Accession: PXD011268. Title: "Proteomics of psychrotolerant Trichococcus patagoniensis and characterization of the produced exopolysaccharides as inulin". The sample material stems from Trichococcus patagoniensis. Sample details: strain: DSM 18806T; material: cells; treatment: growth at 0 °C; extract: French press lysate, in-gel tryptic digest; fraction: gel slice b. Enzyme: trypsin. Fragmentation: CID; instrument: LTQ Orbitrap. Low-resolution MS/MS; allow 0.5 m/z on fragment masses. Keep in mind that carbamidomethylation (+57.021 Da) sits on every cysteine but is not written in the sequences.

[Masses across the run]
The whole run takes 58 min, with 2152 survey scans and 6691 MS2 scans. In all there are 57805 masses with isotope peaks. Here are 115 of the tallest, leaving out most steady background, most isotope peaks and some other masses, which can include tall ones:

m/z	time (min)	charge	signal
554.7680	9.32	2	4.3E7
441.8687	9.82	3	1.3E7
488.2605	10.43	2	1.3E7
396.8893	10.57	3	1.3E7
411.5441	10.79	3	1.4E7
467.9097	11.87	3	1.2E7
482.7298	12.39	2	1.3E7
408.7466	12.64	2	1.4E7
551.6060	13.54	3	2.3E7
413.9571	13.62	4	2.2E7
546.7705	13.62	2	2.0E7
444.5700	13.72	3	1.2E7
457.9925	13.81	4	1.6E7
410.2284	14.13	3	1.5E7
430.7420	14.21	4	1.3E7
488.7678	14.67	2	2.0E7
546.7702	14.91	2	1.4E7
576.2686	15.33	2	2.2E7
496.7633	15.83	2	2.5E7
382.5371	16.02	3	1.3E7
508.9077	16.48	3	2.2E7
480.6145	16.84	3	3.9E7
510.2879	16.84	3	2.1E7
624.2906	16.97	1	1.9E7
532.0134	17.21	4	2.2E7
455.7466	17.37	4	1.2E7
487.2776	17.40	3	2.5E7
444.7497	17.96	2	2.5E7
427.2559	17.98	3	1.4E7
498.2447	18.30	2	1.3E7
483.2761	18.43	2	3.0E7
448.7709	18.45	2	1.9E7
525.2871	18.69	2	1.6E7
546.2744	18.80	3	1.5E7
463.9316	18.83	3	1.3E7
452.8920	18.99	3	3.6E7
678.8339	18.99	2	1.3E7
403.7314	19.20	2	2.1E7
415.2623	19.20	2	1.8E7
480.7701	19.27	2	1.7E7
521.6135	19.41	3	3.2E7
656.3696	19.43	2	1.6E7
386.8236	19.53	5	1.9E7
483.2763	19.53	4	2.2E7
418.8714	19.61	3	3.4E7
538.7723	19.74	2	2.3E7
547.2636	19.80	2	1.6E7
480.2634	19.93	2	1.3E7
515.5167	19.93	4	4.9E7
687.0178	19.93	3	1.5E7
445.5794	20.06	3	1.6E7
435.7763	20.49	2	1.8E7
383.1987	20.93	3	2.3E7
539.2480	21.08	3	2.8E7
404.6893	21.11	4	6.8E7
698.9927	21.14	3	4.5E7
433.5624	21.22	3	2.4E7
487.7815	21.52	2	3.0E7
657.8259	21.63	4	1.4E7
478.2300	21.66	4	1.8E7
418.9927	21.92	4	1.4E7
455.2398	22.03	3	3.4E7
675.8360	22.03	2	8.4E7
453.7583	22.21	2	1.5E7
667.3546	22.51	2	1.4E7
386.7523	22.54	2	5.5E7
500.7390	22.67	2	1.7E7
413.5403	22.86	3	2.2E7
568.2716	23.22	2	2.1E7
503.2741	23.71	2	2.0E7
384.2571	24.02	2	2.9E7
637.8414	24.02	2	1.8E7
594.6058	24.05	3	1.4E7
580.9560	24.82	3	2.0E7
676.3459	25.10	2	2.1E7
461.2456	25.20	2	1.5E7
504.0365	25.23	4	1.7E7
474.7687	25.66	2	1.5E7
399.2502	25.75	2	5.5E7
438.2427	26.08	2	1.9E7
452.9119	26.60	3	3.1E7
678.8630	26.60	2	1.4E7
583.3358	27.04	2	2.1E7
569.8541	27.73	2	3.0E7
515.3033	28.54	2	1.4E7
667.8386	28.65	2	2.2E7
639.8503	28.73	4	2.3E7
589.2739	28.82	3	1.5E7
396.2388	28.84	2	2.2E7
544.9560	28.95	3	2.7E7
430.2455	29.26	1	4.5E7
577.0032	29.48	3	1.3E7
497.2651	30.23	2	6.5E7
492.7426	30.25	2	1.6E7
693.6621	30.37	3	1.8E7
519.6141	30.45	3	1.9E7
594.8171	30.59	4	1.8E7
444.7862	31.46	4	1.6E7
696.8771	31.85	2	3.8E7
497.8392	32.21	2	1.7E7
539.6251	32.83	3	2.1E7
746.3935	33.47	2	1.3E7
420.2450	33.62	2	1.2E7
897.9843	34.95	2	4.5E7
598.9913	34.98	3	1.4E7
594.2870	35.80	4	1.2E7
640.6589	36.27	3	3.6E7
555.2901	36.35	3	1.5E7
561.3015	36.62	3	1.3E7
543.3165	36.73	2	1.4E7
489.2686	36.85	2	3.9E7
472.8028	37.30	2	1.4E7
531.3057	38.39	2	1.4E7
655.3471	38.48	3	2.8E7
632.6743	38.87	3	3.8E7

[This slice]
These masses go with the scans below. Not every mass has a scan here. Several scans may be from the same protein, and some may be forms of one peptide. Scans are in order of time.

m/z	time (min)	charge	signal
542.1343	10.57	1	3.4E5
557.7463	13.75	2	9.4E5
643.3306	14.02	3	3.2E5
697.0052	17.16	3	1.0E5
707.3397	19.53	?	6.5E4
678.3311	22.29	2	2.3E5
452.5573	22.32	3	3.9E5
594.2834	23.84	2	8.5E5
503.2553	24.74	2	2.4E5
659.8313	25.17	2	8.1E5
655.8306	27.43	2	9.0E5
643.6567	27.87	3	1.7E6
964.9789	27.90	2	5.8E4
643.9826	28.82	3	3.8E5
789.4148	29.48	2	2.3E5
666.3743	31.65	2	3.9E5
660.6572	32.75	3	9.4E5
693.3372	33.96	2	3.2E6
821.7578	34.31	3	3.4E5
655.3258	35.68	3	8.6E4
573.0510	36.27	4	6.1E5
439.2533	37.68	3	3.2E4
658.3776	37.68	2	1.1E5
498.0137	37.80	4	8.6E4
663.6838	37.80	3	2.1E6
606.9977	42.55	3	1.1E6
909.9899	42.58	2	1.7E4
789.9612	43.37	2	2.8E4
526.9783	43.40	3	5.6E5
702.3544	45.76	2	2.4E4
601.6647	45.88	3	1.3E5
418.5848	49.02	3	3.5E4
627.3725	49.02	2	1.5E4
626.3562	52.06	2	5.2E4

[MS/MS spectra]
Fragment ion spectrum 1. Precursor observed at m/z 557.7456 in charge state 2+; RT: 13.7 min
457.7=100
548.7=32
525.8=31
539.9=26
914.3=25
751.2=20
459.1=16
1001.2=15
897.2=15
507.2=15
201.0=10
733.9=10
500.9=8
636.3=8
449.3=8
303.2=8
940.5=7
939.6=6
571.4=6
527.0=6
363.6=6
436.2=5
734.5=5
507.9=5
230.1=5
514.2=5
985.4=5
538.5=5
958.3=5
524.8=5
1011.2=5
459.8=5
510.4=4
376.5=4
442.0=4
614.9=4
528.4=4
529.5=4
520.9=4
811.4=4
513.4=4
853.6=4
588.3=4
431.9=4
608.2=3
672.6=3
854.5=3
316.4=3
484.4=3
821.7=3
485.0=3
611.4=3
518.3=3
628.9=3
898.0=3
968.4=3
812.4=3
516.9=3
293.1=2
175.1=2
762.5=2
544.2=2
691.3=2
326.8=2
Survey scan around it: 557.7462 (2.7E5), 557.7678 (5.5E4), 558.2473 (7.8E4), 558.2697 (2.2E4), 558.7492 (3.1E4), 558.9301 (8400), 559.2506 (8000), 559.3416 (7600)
Potential peptides:
1) ISYDEAM(ox)NR: 0.99
Labelled peaks: 175.1 y1, 201.0 b2, 436.2 y3, 457.7 y7++, 507.2 y4, 548.7 parent-H2O++, 608.2 b5, 636.3 y5, 751.2 y6, 897.2 y7-NH3, 914.3 y7, 940.5 b8, 1001.2 y8

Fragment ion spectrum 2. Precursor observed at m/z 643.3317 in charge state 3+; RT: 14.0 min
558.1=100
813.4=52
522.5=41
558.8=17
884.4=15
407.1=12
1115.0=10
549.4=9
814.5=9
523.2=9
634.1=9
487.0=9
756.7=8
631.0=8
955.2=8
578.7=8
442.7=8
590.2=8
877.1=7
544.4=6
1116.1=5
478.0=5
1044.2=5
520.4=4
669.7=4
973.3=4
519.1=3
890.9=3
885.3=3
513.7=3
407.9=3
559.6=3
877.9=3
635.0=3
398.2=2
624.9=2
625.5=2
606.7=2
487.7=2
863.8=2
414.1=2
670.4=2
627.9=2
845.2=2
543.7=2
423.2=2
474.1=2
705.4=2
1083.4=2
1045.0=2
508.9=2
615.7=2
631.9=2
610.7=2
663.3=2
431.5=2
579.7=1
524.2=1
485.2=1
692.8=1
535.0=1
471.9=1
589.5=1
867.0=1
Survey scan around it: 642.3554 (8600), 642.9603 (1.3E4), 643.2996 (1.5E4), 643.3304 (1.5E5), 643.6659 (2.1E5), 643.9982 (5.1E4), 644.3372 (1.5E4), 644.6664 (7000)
Potential peptides:
1) AHAPAAAPSAQAAPNGEIQR: 0.99
Labelled peaks: 407.1 y7++, 442.7 y8++, 487.0 b11++, 519.1 b6, 522.5 b12++, 549.4 b13-H2O++, 558.1 b13++, 590.2 b7, 606.7 b14++, 669.7 y13++, 756.7 b17++, 813.4 y7 or b18++, 845.2 b10, 884.4 y8, 885.3 y8 isotope, 955.2 y9, 973.3 b11

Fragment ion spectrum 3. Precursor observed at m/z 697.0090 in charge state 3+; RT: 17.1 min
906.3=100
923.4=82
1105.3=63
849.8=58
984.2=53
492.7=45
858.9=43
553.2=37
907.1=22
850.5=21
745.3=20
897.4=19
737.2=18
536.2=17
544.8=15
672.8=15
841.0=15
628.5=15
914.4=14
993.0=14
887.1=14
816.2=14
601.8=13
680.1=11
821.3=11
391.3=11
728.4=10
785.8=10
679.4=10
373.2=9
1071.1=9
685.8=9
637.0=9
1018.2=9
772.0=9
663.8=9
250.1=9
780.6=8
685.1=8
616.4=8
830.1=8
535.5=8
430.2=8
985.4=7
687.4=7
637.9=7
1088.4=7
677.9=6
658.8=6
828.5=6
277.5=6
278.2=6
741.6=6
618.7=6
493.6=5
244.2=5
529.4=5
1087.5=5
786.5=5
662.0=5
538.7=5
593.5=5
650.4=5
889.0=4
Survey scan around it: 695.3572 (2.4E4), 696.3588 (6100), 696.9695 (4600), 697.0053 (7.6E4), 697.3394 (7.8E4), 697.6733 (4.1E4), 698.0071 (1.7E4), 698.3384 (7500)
Potential peptides:
1) NYIQNRNDSPAAESVGEPK: 0.99
Labelled peaks: 244.2 y2, 373.2 y3 or y7++, 430.2 y4, 492.7 y10++, 536.2 y11++, 553.2 b9++, 601.8 b10++, 637.0 b11++, 663.8 b12-H2O++, 672.8 b12++, 737.2 b13++, 745.3 y7, 780.6 b14++, 785.8 y15++, 816.2 y8, 821.3 b15-H2O++, 849.8 y16++, 858.9 b16++, 887.1 y9, 897.4 y17-H2O++, 906.3 y17++, 914.4 b17-H2O++, 923.4 b17++, 984.2 y10, 1018.2 b8, 1088.4 b9-NH3, 1105.3 b9

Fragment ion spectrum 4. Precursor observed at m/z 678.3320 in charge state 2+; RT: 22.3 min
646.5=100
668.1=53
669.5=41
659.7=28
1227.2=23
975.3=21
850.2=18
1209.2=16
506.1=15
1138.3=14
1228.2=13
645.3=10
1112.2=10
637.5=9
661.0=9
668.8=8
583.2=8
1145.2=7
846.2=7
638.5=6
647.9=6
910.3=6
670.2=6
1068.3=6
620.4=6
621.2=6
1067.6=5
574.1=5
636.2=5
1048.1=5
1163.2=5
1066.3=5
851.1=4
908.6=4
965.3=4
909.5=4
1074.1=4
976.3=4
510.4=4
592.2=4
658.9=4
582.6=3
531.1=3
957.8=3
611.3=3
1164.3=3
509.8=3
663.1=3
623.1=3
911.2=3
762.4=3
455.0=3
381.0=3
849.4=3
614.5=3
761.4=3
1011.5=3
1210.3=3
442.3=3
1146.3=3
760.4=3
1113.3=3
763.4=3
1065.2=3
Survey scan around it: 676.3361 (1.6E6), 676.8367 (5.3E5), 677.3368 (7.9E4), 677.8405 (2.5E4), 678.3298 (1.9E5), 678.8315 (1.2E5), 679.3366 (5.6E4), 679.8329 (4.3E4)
Potential peptides:
1) KDM(ox)DNLIEYAK: 0.99
Labelled peaks: 381.0 y3, 506.1 b4, 623.1 y5, 669.5 parent-H2O++, 846.2 b7, 850.2 y7, 851.1 y7 isotope, 965.3 y8, 975.3 b8, 976.3 b8 isotope, 1112.2 y9, 1113.3 y9 isotope, 1138.3 b9, 1209.2 b10, 1227.2 y10, 1228.2 y10 isotope

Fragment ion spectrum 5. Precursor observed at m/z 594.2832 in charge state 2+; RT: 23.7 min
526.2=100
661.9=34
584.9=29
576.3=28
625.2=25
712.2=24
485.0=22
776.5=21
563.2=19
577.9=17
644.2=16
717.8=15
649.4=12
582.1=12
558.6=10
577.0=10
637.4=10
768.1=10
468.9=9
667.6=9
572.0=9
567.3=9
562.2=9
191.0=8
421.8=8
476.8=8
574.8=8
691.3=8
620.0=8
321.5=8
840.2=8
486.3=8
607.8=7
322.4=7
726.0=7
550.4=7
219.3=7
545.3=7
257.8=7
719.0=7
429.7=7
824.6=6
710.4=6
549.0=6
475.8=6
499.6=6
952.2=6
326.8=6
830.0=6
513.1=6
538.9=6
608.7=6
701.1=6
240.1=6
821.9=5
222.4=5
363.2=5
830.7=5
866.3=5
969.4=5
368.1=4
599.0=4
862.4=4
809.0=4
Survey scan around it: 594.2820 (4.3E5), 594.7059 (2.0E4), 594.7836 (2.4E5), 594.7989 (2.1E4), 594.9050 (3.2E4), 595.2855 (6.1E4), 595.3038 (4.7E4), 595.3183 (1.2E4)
Potential peptides:
1) AFEQSVGFM(ox)R: 0.99
Labelled peaks: 191.0 a2, 468.9 y3, 526.2 y4, 558.6 y9++, 563.2 b5, 625.2 y5, 644.2 b6-H2O, 661.9 b6, 712.2 y6, 840.2 y7, 866.3 b8, 952.2 y8-NH3, 969.4 y8

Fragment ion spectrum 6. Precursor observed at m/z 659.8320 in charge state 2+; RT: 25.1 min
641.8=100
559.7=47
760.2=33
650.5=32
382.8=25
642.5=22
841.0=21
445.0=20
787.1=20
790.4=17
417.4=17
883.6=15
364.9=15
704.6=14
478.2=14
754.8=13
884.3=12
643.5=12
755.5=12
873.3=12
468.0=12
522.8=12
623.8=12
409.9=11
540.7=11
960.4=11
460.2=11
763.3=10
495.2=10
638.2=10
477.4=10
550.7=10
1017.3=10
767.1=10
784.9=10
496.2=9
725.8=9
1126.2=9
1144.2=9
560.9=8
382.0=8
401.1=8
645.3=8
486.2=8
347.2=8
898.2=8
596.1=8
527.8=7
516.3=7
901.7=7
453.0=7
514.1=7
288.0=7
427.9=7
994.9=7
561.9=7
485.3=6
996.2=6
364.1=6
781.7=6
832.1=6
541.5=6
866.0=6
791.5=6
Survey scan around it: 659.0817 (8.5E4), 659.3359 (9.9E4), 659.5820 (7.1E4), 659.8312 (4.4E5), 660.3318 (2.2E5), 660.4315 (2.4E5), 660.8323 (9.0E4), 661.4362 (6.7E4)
Potential peptides:
1) EATGSLDEVEIR: 0.99
Labelled peaks: 288.0 y2, 417.4 y3, 516.3 y4, 559.7 y10++, 645.3 y5, 650.5 parent-H2O++, 760.2 y6, 873.3 y7, 884.3 b9-H2O, 960.4 y8

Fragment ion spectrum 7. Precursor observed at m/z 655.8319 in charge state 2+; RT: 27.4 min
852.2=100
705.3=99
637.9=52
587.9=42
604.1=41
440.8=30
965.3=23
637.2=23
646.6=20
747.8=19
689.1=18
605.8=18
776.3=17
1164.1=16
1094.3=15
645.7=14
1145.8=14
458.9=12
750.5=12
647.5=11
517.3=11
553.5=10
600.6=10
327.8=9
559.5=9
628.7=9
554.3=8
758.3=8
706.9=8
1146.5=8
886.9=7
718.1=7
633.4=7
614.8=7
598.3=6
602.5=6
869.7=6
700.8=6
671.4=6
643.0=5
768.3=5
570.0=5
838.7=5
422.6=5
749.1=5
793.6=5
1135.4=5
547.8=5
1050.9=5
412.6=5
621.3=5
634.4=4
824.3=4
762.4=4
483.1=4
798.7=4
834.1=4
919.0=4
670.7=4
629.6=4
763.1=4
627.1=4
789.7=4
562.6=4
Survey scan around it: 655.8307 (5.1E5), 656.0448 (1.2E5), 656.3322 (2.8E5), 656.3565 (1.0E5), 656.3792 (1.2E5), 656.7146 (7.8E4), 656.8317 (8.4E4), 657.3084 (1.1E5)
Potential peptides:
1) ESELFTSEQIK: 0.99
Labelled peaks: 327.8 b3-H2O, 458.9 b4, 483.1 y8++, 517.3 y4, 587.9 b5-H2O, 604.1 y5, 605.8 b5, 646.6 parent-H2O++, 689.1 b6-H2O, 705.3 y6, 706.9 b6, 852.2 y7, 965.3 y8, 1094.3 y9

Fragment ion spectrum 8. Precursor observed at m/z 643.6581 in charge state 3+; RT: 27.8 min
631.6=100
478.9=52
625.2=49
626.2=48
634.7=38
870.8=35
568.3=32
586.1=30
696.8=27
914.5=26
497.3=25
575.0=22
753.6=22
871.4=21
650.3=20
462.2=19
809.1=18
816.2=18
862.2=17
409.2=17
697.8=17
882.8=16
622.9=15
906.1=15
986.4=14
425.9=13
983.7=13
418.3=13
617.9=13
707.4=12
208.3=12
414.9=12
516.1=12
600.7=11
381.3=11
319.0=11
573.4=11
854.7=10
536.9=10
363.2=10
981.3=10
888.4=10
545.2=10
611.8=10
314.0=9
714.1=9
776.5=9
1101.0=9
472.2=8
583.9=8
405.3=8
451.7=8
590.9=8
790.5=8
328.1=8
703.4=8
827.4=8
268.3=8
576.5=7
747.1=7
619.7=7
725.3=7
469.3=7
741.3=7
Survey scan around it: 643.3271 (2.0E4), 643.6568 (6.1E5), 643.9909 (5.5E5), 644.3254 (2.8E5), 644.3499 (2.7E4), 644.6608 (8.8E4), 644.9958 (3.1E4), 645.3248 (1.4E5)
Potential peptides:
1) TSSFNVFKATSENGGQVR: 0.99
Labelled peaks: 405.3 b4-H2O, 516.1 y5, 586.1 b11++, 650.3 b12++, 696.8 y13++, 707.4 b13++, 741.3 y7-H2O, 827.4 y15++, 870.8 y16++, 914.5 y17++

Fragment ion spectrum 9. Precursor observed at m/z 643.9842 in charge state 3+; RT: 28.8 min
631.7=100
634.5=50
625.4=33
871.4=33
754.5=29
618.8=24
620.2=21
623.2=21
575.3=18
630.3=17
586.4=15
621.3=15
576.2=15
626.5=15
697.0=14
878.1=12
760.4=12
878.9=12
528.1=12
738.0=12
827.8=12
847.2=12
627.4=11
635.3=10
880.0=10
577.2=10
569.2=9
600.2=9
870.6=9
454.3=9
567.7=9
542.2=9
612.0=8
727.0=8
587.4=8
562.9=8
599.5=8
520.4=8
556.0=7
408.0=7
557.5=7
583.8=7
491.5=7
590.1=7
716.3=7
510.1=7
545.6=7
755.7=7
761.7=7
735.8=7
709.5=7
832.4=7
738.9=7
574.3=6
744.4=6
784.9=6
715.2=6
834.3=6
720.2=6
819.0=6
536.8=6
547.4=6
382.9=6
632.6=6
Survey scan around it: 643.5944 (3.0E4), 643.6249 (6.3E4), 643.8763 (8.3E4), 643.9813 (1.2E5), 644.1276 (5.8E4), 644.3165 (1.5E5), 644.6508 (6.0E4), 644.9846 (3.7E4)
Potential peptides:
1) TSSFNVFKATSEN(deam)GGQVR: 0.70
2) TSSFNVFKATSENGGQ(deam)VR: 0.20
3) something unlisted: 0.10
Positional isomers that this scan does not fully resolve.
Labelled peaks, assuming the first: 542.2 b10++, 631.7 y6, 632.6 y6 isotope, 754.5 y14++, 760.4 y7, 827.8 y15++, 847.2 y8, 871.4 y16++

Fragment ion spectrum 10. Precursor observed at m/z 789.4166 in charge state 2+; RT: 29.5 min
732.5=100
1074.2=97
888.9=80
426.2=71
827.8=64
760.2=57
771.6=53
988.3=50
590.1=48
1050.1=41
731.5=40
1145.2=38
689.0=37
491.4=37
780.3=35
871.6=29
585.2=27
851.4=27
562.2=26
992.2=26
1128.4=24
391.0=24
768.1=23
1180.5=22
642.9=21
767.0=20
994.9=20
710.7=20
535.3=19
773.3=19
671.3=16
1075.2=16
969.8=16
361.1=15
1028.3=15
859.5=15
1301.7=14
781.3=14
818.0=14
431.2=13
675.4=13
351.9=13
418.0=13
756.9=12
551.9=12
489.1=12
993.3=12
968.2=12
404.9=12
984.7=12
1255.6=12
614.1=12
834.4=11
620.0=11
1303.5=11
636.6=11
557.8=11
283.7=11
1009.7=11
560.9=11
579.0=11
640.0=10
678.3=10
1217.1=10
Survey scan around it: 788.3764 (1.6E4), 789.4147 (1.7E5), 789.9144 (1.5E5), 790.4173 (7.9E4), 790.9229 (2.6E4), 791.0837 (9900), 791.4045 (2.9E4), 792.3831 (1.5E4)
Potential peptides:
1) FGDIAGQEAVTQTLK: 0.99
Labelled peaks: 361.1 y3, 404.9 a4, 489.1 y4, 560.9 b6, 590.1 y5, 689.0 y6 or b7, 760.2 y7, 780.3 parent-H2O++, 818.0 b8, 988.3 b10, 1074.2 y10, 1075.2 y10 isotope, 1145.2 y11

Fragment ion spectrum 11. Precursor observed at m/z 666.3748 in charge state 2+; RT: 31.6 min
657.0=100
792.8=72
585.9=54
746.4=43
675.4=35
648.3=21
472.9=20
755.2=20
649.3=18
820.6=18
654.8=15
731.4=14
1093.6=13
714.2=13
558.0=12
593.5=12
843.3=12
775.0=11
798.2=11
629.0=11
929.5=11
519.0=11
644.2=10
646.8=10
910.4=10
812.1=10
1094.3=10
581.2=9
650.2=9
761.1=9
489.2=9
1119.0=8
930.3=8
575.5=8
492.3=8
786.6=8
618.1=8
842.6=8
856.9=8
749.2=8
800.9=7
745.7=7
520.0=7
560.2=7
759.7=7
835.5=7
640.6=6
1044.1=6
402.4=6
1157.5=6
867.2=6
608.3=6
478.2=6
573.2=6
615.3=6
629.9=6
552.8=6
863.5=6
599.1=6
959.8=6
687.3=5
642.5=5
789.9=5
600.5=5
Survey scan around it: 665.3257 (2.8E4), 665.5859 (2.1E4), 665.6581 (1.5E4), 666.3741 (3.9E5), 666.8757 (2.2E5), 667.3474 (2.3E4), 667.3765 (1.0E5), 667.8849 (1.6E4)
Potential peptides:
1) LVM(ox)LLAGESNIR: 0.99
Labelled peaks: 472.9 b4, 489.2 y4, 560.2 y10++, 618.1 y5, 657.0 parent-H2O++, 675.4 y6, 714.2 b7, 746.4 y7, 843.3 b8, 1157.5 b11

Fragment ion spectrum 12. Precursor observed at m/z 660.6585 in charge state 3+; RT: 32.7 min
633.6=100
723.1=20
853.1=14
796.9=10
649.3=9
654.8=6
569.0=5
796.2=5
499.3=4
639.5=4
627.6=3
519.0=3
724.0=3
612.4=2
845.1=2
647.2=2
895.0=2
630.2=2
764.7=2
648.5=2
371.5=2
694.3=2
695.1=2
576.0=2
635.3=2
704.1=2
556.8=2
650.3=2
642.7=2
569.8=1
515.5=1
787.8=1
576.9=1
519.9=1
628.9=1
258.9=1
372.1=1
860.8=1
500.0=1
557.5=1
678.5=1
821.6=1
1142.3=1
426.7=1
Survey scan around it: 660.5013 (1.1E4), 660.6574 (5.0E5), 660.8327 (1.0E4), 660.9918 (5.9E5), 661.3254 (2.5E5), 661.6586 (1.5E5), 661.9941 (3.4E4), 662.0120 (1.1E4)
Potential peptides:
1) QM(ox)LM(ox)GAGFDRYYQIVR: 0.99
Labelled peaks: 499.3 y7++, 569.0 y14+++, 654.8 parent-H2O+++, 723.1 y12++, 796.2 y13++, 853.1 y14++

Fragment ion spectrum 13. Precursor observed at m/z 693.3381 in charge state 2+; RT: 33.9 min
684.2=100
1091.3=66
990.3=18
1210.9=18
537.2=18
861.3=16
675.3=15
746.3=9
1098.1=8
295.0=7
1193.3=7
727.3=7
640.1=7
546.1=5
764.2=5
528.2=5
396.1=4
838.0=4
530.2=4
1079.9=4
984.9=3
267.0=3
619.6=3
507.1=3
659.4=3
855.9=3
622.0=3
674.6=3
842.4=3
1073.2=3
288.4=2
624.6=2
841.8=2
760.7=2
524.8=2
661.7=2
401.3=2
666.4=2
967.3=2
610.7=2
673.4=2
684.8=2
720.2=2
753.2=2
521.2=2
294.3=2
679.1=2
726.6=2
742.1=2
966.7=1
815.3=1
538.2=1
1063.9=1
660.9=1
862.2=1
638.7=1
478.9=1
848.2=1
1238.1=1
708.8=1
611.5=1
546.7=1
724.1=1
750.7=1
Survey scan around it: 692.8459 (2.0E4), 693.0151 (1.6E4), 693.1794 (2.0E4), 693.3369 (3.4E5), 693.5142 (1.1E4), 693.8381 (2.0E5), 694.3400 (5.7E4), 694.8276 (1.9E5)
Potential peptides:
1) FFTEDSEELIR: 0.99
Labelled peaks: 267.0 a2, 295.0 b2, 396.1 b3, 507.1 b4-H2O, 530.2 y4, 537.2 y9-H2O++, 546.1 y9++, 619.6 y10++, 622.0 b5-H2O, 640.1 b5, 684.2 parent-H2O++, 746.3 y6, 861.3 y7, 862.2 y7 isotope, 990.3 y8, 1091.3 y9

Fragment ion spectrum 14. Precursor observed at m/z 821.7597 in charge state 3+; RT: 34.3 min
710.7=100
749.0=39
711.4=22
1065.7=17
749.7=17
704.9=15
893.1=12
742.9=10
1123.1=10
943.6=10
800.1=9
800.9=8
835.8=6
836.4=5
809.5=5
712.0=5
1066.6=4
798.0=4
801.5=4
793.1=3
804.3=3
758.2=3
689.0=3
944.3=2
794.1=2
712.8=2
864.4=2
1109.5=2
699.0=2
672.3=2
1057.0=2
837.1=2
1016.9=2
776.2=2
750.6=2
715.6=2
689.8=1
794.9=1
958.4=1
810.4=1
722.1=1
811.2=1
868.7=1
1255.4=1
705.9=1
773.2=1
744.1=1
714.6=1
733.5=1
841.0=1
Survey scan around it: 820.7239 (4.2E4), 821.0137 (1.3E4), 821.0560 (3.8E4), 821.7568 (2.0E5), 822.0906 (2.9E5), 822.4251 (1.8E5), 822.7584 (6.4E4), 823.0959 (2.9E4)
Potential peptides:
1) AFDPM(ox)TNAPSEVSAAQLKELSLK: 0.90
Labelled peaks: 704.9 y20-H2O+++, 710.7 y20+++, 742.9 y14-H2O++, 749.0 y21+++, 793.1 b7, 864.4 b8, 893.1 y17++, 943.6 y18++, 1065.7 y20++, 1123.1 y21++

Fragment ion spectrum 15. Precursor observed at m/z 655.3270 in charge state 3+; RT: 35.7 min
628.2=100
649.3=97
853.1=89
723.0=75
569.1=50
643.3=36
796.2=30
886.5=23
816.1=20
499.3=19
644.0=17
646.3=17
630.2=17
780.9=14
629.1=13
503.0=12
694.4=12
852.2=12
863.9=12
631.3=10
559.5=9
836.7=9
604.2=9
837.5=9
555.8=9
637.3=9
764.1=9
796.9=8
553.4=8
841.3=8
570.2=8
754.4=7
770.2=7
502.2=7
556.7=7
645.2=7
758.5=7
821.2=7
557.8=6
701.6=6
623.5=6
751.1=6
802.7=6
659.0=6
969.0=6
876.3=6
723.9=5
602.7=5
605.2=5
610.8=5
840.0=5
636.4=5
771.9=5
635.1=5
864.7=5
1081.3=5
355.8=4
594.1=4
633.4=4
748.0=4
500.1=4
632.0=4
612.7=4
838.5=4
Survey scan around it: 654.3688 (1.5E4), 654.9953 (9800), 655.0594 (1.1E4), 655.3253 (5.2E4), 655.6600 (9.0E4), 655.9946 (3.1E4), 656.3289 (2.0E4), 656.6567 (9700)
Relative to scan 12, the neutral mass is about 15.99 Da lighter. The peaks in common include that scan's y7++, y12++, y13++, y14++ and y14+++.
Potential peptides:
1) QMLM(ox)GAGFDRYYQIVR: 0.99
Labelled peaks: 499.3 y7++, 502.2 b4-H2O, 569.1 y14+++, 630.2 b6-H2O or y9++, 644.0 b11++, 649.3 parent-H2O+++, 659.0 y10++, 694.4 y11++, 723.0 y12++, 796.2 y13++, 841.3 y6, 852.2 b8, 853.1 y14++, 886.5 b15-H2O++

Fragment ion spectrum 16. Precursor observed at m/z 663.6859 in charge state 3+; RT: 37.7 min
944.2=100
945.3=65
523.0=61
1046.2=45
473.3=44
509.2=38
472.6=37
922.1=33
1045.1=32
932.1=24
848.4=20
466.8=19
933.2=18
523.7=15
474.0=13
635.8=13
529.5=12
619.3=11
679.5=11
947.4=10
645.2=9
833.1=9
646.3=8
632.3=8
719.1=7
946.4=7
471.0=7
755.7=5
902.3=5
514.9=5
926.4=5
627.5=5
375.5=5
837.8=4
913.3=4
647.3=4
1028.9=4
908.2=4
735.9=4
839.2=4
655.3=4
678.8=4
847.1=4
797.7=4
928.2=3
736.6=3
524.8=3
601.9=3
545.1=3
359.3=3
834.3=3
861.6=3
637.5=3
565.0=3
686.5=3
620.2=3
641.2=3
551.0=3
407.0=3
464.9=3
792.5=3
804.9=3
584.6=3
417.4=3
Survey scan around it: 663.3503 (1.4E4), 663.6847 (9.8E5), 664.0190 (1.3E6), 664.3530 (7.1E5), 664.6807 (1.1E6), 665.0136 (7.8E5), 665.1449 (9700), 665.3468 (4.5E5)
Potential peptides:
1) VHQGEFYALPQSPQLFK: 0.99
Labelled peaks: 407.0 y3, 466.8 b8++, 472.6 y8++, 523.0 b9++, 529.5 y9++, 551.0 b5, 632.3 y5, 635.8 b11++, 679.5 b12++, 833.1 a7, 847.1 y7, 848.4 b15++, 922.1 b16++, 932.1 b8, 933.2 b8 isotope, 944.2 y8, 1045.1 b9

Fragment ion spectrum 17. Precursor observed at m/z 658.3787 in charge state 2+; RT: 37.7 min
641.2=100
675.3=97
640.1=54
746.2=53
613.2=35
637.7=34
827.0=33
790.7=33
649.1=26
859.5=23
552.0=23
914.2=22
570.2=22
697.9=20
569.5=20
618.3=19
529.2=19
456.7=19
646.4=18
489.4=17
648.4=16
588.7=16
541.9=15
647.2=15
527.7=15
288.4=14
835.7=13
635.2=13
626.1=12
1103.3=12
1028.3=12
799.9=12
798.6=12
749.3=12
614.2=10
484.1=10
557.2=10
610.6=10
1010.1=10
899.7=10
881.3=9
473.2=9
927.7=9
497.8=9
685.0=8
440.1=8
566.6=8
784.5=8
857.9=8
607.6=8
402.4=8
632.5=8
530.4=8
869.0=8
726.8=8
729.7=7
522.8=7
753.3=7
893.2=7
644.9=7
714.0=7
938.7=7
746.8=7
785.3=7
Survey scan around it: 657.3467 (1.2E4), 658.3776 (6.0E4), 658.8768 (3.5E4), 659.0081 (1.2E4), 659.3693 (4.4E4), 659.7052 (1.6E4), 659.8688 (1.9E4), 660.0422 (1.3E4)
Against scan 11, this peptide measures about 15.99 Da lighter. Shared peaks include that scan's y5, y6 and y7. Shifted by that mass: scan 11's b8 to 827.0.
Potential peptides:
1) LVMLLAGESNIR: 0.99
Labelled peaks: 552.0 y10++ or b5-H2O, 570.2 b5, 618.3 y5, 641.2 b6, 649.1 parent-H2O++, 675.3 y6, 746.2 y7, 827.0 b8, 859.5 y8, 914.2 b9, 1028.3 b10, 1103.3 y10

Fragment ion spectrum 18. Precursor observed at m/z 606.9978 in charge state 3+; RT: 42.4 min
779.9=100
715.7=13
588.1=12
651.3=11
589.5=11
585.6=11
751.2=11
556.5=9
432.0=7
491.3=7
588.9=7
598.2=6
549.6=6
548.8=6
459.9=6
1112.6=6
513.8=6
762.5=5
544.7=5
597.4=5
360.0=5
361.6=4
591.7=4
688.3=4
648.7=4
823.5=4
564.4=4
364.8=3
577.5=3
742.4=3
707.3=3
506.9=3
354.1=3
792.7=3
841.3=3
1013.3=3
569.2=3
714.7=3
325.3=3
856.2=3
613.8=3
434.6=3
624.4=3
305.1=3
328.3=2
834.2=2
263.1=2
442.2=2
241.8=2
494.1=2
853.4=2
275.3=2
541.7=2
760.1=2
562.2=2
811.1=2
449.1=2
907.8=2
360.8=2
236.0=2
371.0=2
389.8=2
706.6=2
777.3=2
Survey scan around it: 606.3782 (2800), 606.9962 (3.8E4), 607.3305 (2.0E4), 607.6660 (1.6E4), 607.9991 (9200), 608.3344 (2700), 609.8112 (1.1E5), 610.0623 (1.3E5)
Potential peptides:
1) LM(ox)GAEPGDLLVFVADKK: 0.99
Labelled peaks: 275.3 y2, 556.5 b11++, 651.3 y12++, 715.7 b14++ or y13++, 751.2 y14++, 779.9 y15++, 853.4 y16++, 1112.6 b11

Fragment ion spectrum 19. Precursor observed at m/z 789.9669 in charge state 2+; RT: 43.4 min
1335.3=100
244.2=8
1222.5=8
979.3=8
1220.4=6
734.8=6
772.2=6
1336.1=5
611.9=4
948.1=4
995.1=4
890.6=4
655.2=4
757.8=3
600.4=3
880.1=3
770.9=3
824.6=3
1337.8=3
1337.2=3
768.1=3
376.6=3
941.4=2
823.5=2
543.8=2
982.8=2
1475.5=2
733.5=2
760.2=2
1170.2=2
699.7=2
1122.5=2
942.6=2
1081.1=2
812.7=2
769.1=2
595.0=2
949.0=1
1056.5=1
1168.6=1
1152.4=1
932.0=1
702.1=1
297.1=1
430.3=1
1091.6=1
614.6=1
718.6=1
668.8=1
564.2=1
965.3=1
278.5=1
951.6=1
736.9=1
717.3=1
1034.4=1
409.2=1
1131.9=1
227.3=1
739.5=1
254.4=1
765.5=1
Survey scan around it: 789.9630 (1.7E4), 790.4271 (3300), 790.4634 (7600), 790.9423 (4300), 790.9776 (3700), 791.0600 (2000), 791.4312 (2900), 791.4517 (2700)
Potential peptides:
1) LQDPLAELVKIDPK: 0.99
Labelled peaks: 244.2 y2, 600.4 y5, 611.9 y11++, 880.1 b8, 941.4 y8, 942.6 y8 isotope, 979.3 b9, 1220.4 b11, 1222.5 y11, 1335.3 b12, 1336.1 b12 isotope, 1337.8 y12

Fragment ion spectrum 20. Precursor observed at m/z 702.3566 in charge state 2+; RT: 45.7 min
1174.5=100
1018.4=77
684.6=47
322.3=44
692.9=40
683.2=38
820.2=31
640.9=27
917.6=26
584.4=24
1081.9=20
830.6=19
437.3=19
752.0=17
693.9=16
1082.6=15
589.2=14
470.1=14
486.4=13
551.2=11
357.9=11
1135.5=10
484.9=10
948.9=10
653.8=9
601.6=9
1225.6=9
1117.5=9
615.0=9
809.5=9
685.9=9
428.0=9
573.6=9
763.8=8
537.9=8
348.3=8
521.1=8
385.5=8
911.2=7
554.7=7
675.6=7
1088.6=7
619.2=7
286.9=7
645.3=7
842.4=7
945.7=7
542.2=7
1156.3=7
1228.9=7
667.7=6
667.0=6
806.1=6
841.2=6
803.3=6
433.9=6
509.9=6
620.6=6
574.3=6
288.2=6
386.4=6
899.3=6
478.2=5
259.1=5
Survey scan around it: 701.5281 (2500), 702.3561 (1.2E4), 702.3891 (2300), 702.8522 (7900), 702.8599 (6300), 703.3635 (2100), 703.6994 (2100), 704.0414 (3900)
Potential peptides:
1) TQGVTSFVFDFR: 0.99
Labelled peaks: 259.1 a3, 322.3 y2, 437.3 y3, 509.9 y8++, 574.3 b6, 584.4 y4, 683.2 y5, 692.9 parent-H2O++, 820.2 b8, 830.6 y6, 917.6 y7, 1018.4 y8, 1082.6 b10, 1117.5 y9, 1174.5 y10

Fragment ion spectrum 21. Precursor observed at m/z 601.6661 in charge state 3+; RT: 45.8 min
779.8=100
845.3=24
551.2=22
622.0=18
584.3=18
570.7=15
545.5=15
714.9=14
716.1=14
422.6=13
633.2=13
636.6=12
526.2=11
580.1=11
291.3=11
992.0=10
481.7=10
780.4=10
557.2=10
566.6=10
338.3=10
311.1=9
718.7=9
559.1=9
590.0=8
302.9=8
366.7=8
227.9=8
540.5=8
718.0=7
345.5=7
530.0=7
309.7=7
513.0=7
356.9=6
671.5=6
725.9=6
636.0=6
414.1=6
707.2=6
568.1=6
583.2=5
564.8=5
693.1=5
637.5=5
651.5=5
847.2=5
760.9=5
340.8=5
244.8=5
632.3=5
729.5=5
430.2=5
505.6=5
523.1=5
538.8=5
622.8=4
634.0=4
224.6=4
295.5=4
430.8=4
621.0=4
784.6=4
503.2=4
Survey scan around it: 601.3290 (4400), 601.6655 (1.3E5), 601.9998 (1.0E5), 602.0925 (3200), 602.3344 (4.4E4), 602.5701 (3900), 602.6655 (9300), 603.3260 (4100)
Compared with scan 18, this peptide measures about 16.00 Da lighter. Recurring here: scan 18's y12++ and y15++. Shifted by that mass, divided by the ion's charge: that scan's y16++ to 845.3.
Potential peptides:
1) LMGAEPGDLLVFVADKK: 0.90
Labelled peaks: 651.5 y12++, 779.8 y15++, 845.3 y16++

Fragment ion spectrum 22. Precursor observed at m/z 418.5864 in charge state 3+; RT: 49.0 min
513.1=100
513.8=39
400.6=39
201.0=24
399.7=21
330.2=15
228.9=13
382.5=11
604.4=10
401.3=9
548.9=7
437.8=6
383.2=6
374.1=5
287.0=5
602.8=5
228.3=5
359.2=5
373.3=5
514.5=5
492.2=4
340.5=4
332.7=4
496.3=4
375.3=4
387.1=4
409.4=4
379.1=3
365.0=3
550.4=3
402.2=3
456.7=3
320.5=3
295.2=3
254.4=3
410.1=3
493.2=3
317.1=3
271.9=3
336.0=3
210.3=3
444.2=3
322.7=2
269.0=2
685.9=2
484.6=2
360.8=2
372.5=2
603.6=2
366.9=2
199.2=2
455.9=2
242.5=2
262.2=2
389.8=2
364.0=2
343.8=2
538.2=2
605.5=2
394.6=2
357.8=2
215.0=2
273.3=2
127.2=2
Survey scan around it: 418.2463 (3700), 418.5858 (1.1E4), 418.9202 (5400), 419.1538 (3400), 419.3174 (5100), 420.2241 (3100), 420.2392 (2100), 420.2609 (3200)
Potential peptides:
1) DLGGLIFIHLR: 0.85
2) something unlisted: 0.15
Labelled peaks: 201.0 a2, 228.9 b5++, 399.7 y6++, 513.1 y9++

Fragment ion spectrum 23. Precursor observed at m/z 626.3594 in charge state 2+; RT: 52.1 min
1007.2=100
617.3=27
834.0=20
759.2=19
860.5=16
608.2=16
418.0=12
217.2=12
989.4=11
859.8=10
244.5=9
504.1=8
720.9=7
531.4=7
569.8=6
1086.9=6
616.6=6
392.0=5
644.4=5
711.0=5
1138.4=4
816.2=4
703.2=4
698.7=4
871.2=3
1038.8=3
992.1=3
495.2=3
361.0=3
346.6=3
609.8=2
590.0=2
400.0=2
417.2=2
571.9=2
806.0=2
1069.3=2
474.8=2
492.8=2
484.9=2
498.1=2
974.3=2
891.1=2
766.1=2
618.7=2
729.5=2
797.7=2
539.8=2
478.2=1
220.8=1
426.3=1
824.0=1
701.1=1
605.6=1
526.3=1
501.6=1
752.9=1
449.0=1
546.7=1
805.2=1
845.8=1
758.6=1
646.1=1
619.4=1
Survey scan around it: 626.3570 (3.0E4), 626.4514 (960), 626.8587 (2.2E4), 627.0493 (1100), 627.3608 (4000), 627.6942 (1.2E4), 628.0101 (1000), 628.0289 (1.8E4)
Potential peptides:
1) LMFTDILGTIK: 0.99
Labelled peaks: 217.2 a2, 361.0 y3, 392.0 b3, 400.0 y4-H2O, 418.0 y4, 504.1 y9++, 531.4 y5, 569.8 y10++, 590.0 b5-H2O, 608.2 b5, 617.3 parent-H2O++, 644.4 y6, 703.2 b6-H2O, 759.2 y7, 816.2 b7-H2O, 834.0 b7, 860.5 y8, 989.4 y9-H2O, 1007.2 y9, 1138.4 y10

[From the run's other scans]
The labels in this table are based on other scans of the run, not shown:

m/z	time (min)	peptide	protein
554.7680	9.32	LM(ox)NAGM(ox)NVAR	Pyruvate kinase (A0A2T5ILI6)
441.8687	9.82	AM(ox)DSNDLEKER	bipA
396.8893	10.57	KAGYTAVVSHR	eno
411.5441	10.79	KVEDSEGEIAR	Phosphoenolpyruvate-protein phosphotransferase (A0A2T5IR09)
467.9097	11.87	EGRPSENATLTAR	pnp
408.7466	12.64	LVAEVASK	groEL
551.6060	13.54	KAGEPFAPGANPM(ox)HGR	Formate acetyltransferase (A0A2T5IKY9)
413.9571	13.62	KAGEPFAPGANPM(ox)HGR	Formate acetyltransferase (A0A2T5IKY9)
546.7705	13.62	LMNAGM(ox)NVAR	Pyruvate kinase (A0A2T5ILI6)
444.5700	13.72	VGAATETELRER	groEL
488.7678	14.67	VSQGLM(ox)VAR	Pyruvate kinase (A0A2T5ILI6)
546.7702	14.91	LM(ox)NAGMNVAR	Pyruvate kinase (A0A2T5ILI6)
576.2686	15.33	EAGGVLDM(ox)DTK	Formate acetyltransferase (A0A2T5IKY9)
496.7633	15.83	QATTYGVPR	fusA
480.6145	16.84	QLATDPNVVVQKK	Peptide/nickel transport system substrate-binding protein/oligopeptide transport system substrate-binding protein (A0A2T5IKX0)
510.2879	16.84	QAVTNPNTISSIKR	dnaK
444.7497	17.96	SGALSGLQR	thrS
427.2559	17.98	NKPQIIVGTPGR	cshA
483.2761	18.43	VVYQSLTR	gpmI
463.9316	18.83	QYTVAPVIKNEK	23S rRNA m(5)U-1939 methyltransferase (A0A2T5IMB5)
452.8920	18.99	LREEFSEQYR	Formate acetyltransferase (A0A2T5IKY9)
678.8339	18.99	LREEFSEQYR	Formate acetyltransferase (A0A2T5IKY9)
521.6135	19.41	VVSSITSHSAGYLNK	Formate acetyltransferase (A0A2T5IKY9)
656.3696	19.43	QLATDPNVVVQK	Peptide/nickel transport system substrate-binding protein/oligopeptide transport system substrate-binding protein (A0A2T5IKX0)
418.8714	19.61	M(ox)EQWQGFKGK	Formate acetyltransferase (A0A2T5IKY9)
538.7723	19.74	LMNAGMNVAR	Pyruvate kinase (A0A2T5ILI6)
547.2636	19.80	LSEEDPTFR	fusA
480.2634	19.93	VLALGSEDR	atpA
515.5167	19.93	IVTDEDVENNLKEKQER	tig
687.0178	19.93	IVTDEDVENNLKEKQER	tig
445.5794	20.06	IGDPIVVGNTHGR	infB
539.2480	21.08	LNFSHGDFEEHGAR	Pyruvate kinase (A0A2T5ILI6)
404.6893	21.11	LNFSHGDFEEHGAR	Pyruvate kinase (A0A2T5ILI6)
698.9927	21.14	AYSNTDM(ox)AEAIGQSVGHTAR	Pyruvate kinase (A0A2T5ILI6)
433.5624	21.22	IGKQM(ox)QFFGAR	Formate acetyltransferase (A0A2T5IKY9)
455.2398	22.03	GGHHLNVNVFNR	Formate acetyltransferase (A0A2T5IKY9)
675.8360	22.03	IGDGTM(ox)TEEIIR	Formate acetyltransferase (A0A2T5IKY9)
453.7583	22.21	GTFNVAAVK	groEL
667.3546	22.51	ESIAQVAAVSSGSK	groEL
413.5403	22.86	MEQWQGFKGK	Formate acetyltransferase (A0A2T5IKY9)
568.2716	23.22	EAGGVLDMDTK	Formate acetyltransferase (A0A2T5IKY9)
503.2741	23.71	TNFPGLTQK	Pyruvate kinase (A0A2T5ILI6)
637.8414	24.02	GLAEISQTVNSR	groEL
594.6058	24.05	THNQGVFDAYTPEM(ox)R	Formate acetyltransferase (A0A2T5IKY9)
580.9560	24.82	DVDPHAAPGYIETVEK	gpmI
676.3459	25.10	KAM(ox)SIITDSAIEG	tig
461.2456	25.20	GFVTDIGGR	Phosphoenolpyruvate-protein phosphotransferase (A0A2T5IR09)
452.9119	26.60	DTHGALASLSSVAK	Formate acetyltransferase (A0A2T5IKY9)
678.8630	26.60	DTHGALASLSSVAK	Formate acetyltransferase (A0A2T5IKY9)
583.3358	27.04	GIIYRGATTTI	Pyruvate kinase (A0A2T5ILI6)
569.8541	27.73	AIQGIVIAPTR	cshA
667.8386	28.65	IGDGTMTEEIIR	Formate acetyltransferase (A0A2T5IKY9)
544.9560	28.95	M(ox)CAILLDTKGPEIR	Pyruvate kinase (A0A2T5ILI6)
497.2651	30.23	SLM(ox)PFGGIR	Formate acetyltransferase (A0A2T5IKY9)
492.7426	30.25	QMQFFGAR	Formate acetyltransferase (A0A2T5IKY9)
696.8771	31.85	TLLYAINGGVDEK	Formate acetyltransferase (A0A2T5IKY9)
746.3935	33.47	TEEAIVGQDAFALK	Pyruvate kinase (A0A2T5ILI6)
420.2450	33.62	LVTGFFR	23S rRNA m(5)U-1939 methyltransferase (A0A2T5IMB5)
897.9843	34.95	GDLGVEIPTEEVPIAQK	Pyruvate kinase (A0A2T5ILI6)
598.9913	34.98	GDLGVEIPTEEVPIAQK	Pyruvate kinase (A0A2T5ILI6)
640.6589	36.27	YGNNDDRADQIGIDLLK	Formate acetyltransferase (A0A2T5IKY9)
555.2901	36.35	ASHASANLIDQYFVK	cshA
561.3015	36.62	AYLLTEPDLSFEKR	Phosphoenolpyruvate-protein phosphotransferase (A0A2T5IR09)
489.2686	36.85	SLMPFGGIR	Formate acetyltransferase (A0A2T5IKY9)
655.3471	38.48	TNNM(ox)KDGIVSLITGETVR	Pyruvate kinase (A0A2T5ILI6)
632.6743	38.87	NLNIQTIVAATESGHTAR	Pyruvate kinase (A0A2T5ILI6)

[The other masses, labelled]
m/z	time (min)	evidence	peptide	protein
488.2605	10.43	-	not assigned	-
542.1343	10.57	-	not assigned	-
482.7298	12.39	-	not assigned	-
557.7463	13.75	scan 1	ISYDEAM(ox)NR	aspS
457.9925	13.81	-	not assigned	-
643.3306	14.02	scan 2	AHAPAAAPSAQAAPNGEIQR	DNA-directed DNA polymerase (A0A2T5IFR8)
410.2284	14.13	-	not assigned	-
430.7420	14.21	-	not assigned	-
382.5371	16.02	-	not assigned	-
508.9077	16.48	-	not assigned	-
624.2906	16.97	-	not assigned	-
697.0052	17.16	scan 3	NYIQNRNDSPAAESVGEPK	DNA-directed DNA polymerase (A0A2T5IFR8)
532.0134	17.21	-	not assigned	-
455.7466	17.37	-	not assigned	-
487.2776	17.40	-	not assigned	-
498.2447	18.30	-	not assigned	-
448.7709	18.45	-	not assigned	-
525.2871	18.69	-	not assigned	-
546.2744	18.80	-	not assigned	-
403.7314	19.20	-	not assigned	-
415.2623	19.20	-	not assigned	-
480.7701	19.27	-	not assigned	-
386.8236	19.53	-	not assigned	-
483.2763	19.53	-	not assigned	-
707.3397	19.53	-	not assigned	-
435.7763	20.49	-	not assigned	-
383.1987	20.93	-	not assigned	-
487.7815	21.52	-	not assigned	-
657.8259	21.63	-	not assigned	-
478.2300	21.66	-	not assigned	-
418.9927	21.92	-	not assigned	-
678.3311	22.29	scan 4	KDM(ox)DNLIEYAK	aspS
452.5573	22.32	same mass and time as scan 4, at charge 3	KDM(ox)DNLIEYAK	aspS
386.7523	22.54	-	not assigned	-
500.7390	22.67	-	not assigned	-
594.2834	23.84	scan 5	AFEQSVGFM(ox)R	S1 motif domain-containing protein (A0A2T5IMY0)
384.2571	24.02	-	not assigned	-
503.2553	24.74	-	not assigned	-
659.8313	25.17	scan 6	EATGSLDEVEIR	S1 motif domain-containing protein (A0A2T5IMY0)
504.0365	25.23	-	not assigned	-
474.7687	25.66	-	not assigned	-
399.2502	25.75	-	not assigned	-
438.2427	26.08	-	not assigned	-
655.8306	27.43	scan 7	ESELFTSEQIK	S1 motif domain-containing protein (A0A2T5IMY0)
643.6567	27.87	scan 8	TSSFNVFKATSENGGQVR	aspS
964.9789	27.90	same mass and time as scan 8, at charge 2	TSSFNVFKATSENGGQVR	aspS
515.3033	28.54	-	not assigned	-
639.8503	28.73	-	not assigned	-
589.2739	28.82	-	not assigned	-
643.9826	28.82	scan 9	TSSFNVFKATSEN(deam)GGQVR (site uncertain)	aspS
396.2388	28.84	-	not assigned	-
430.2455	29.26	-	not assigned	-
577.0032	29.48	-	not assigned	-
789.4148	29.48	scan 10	FGDIAGQEAVTQTLK	DNA-directed DNA polymerase (A0A2T5IFR8)
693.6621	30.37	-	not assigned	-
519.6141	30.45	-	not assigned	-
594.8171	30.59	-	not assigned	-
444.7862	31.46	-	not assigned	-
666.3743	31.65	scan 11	LVM(ox)LLAGESNIR	aspS
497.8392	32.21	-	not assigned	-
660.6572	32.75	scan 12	QM(ox)LM(ox)GAGFDRYYQIVR	aspS
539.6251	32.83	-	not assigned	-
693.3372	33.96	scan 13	FFTEDSEELIR	aspS
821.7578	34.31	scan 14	AFDPM(ox)TNAPSEVSAAQLKELSLK	aspS
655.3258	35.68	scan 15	QMLM(ox)GAGFDRYYQIVR	aspS
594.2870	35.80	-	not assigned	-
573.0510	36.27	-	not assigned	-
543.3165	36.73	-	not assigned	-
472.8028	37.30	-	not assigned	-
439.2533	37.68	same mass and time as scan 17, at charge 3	LVMLLAGESNIR	aspS
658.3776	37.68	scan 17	LVMLLAGESNIR	aspS
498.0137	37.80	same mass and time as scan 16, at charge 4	VHQGEFYALPQSPQLFK	aspS
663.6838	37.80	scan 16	VHQGEFYALPQSPQLFK	aspS
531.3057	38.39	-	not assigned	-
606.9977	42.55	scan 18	LM(ox)GAEPGDLLVFVADKK	aspS
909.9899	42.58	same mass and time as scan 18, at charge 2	LM(ox)GAEPGDLLVFVADKK	aspS
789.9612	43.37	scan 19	LQDPLAELVKIDPK	S1 motif domain-containing protein (A0A2T5IMY0)
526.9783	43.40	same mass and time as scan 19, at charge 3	LQDPLAELVKIDPK	S1 motif domain-containing protein (A0A2T5IMY0)
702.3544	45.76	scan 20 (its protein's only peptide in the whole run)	TQGVTSFVFDFR	Carboxyl-terminal processing protease (A0A2T5IKU0) (rests on one peptide)
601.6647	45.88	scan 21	LMGAEPGDLLVFVADKK	aspS
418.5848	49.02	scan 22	DLGGLIFIHLR	aspS
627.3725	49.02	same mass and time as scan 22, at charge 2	DLGGLIFIHLR	aspS
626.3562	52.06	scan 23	LMFTDILGTIK	Glutamine synthetase (A0A2T5IJL2)

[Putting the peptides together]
- Scans 1, 4, 8, 9, 11, 12, 13, 14, 15, 16, 17, 18, 21 and 22: 10 peptides of Aspartate--tRNA ligase (aspS, A0A2T5IKC0). These scans cover residues 31-41, 187-219, 276-284, 307-324, 338-348, 372-399, 539-550 and 561-583 of its 588 residues.
- Scans 2, 3 and 10: 3 peptides of DNA-directed DNA polymerase (C8U37_11627, A0A2T5IFR8). These scans cover residues 15-29, 362-381 and 536-554 of its 647 residues.
- Scans 5, 6, 7 and 19: 4 peptides of S1 motif domain-containing protein (C8U37_10567, A0A2T5IMY0). These scans cover residues 47-58, 393-403, 449-462 and 545-554 of its 725 residues.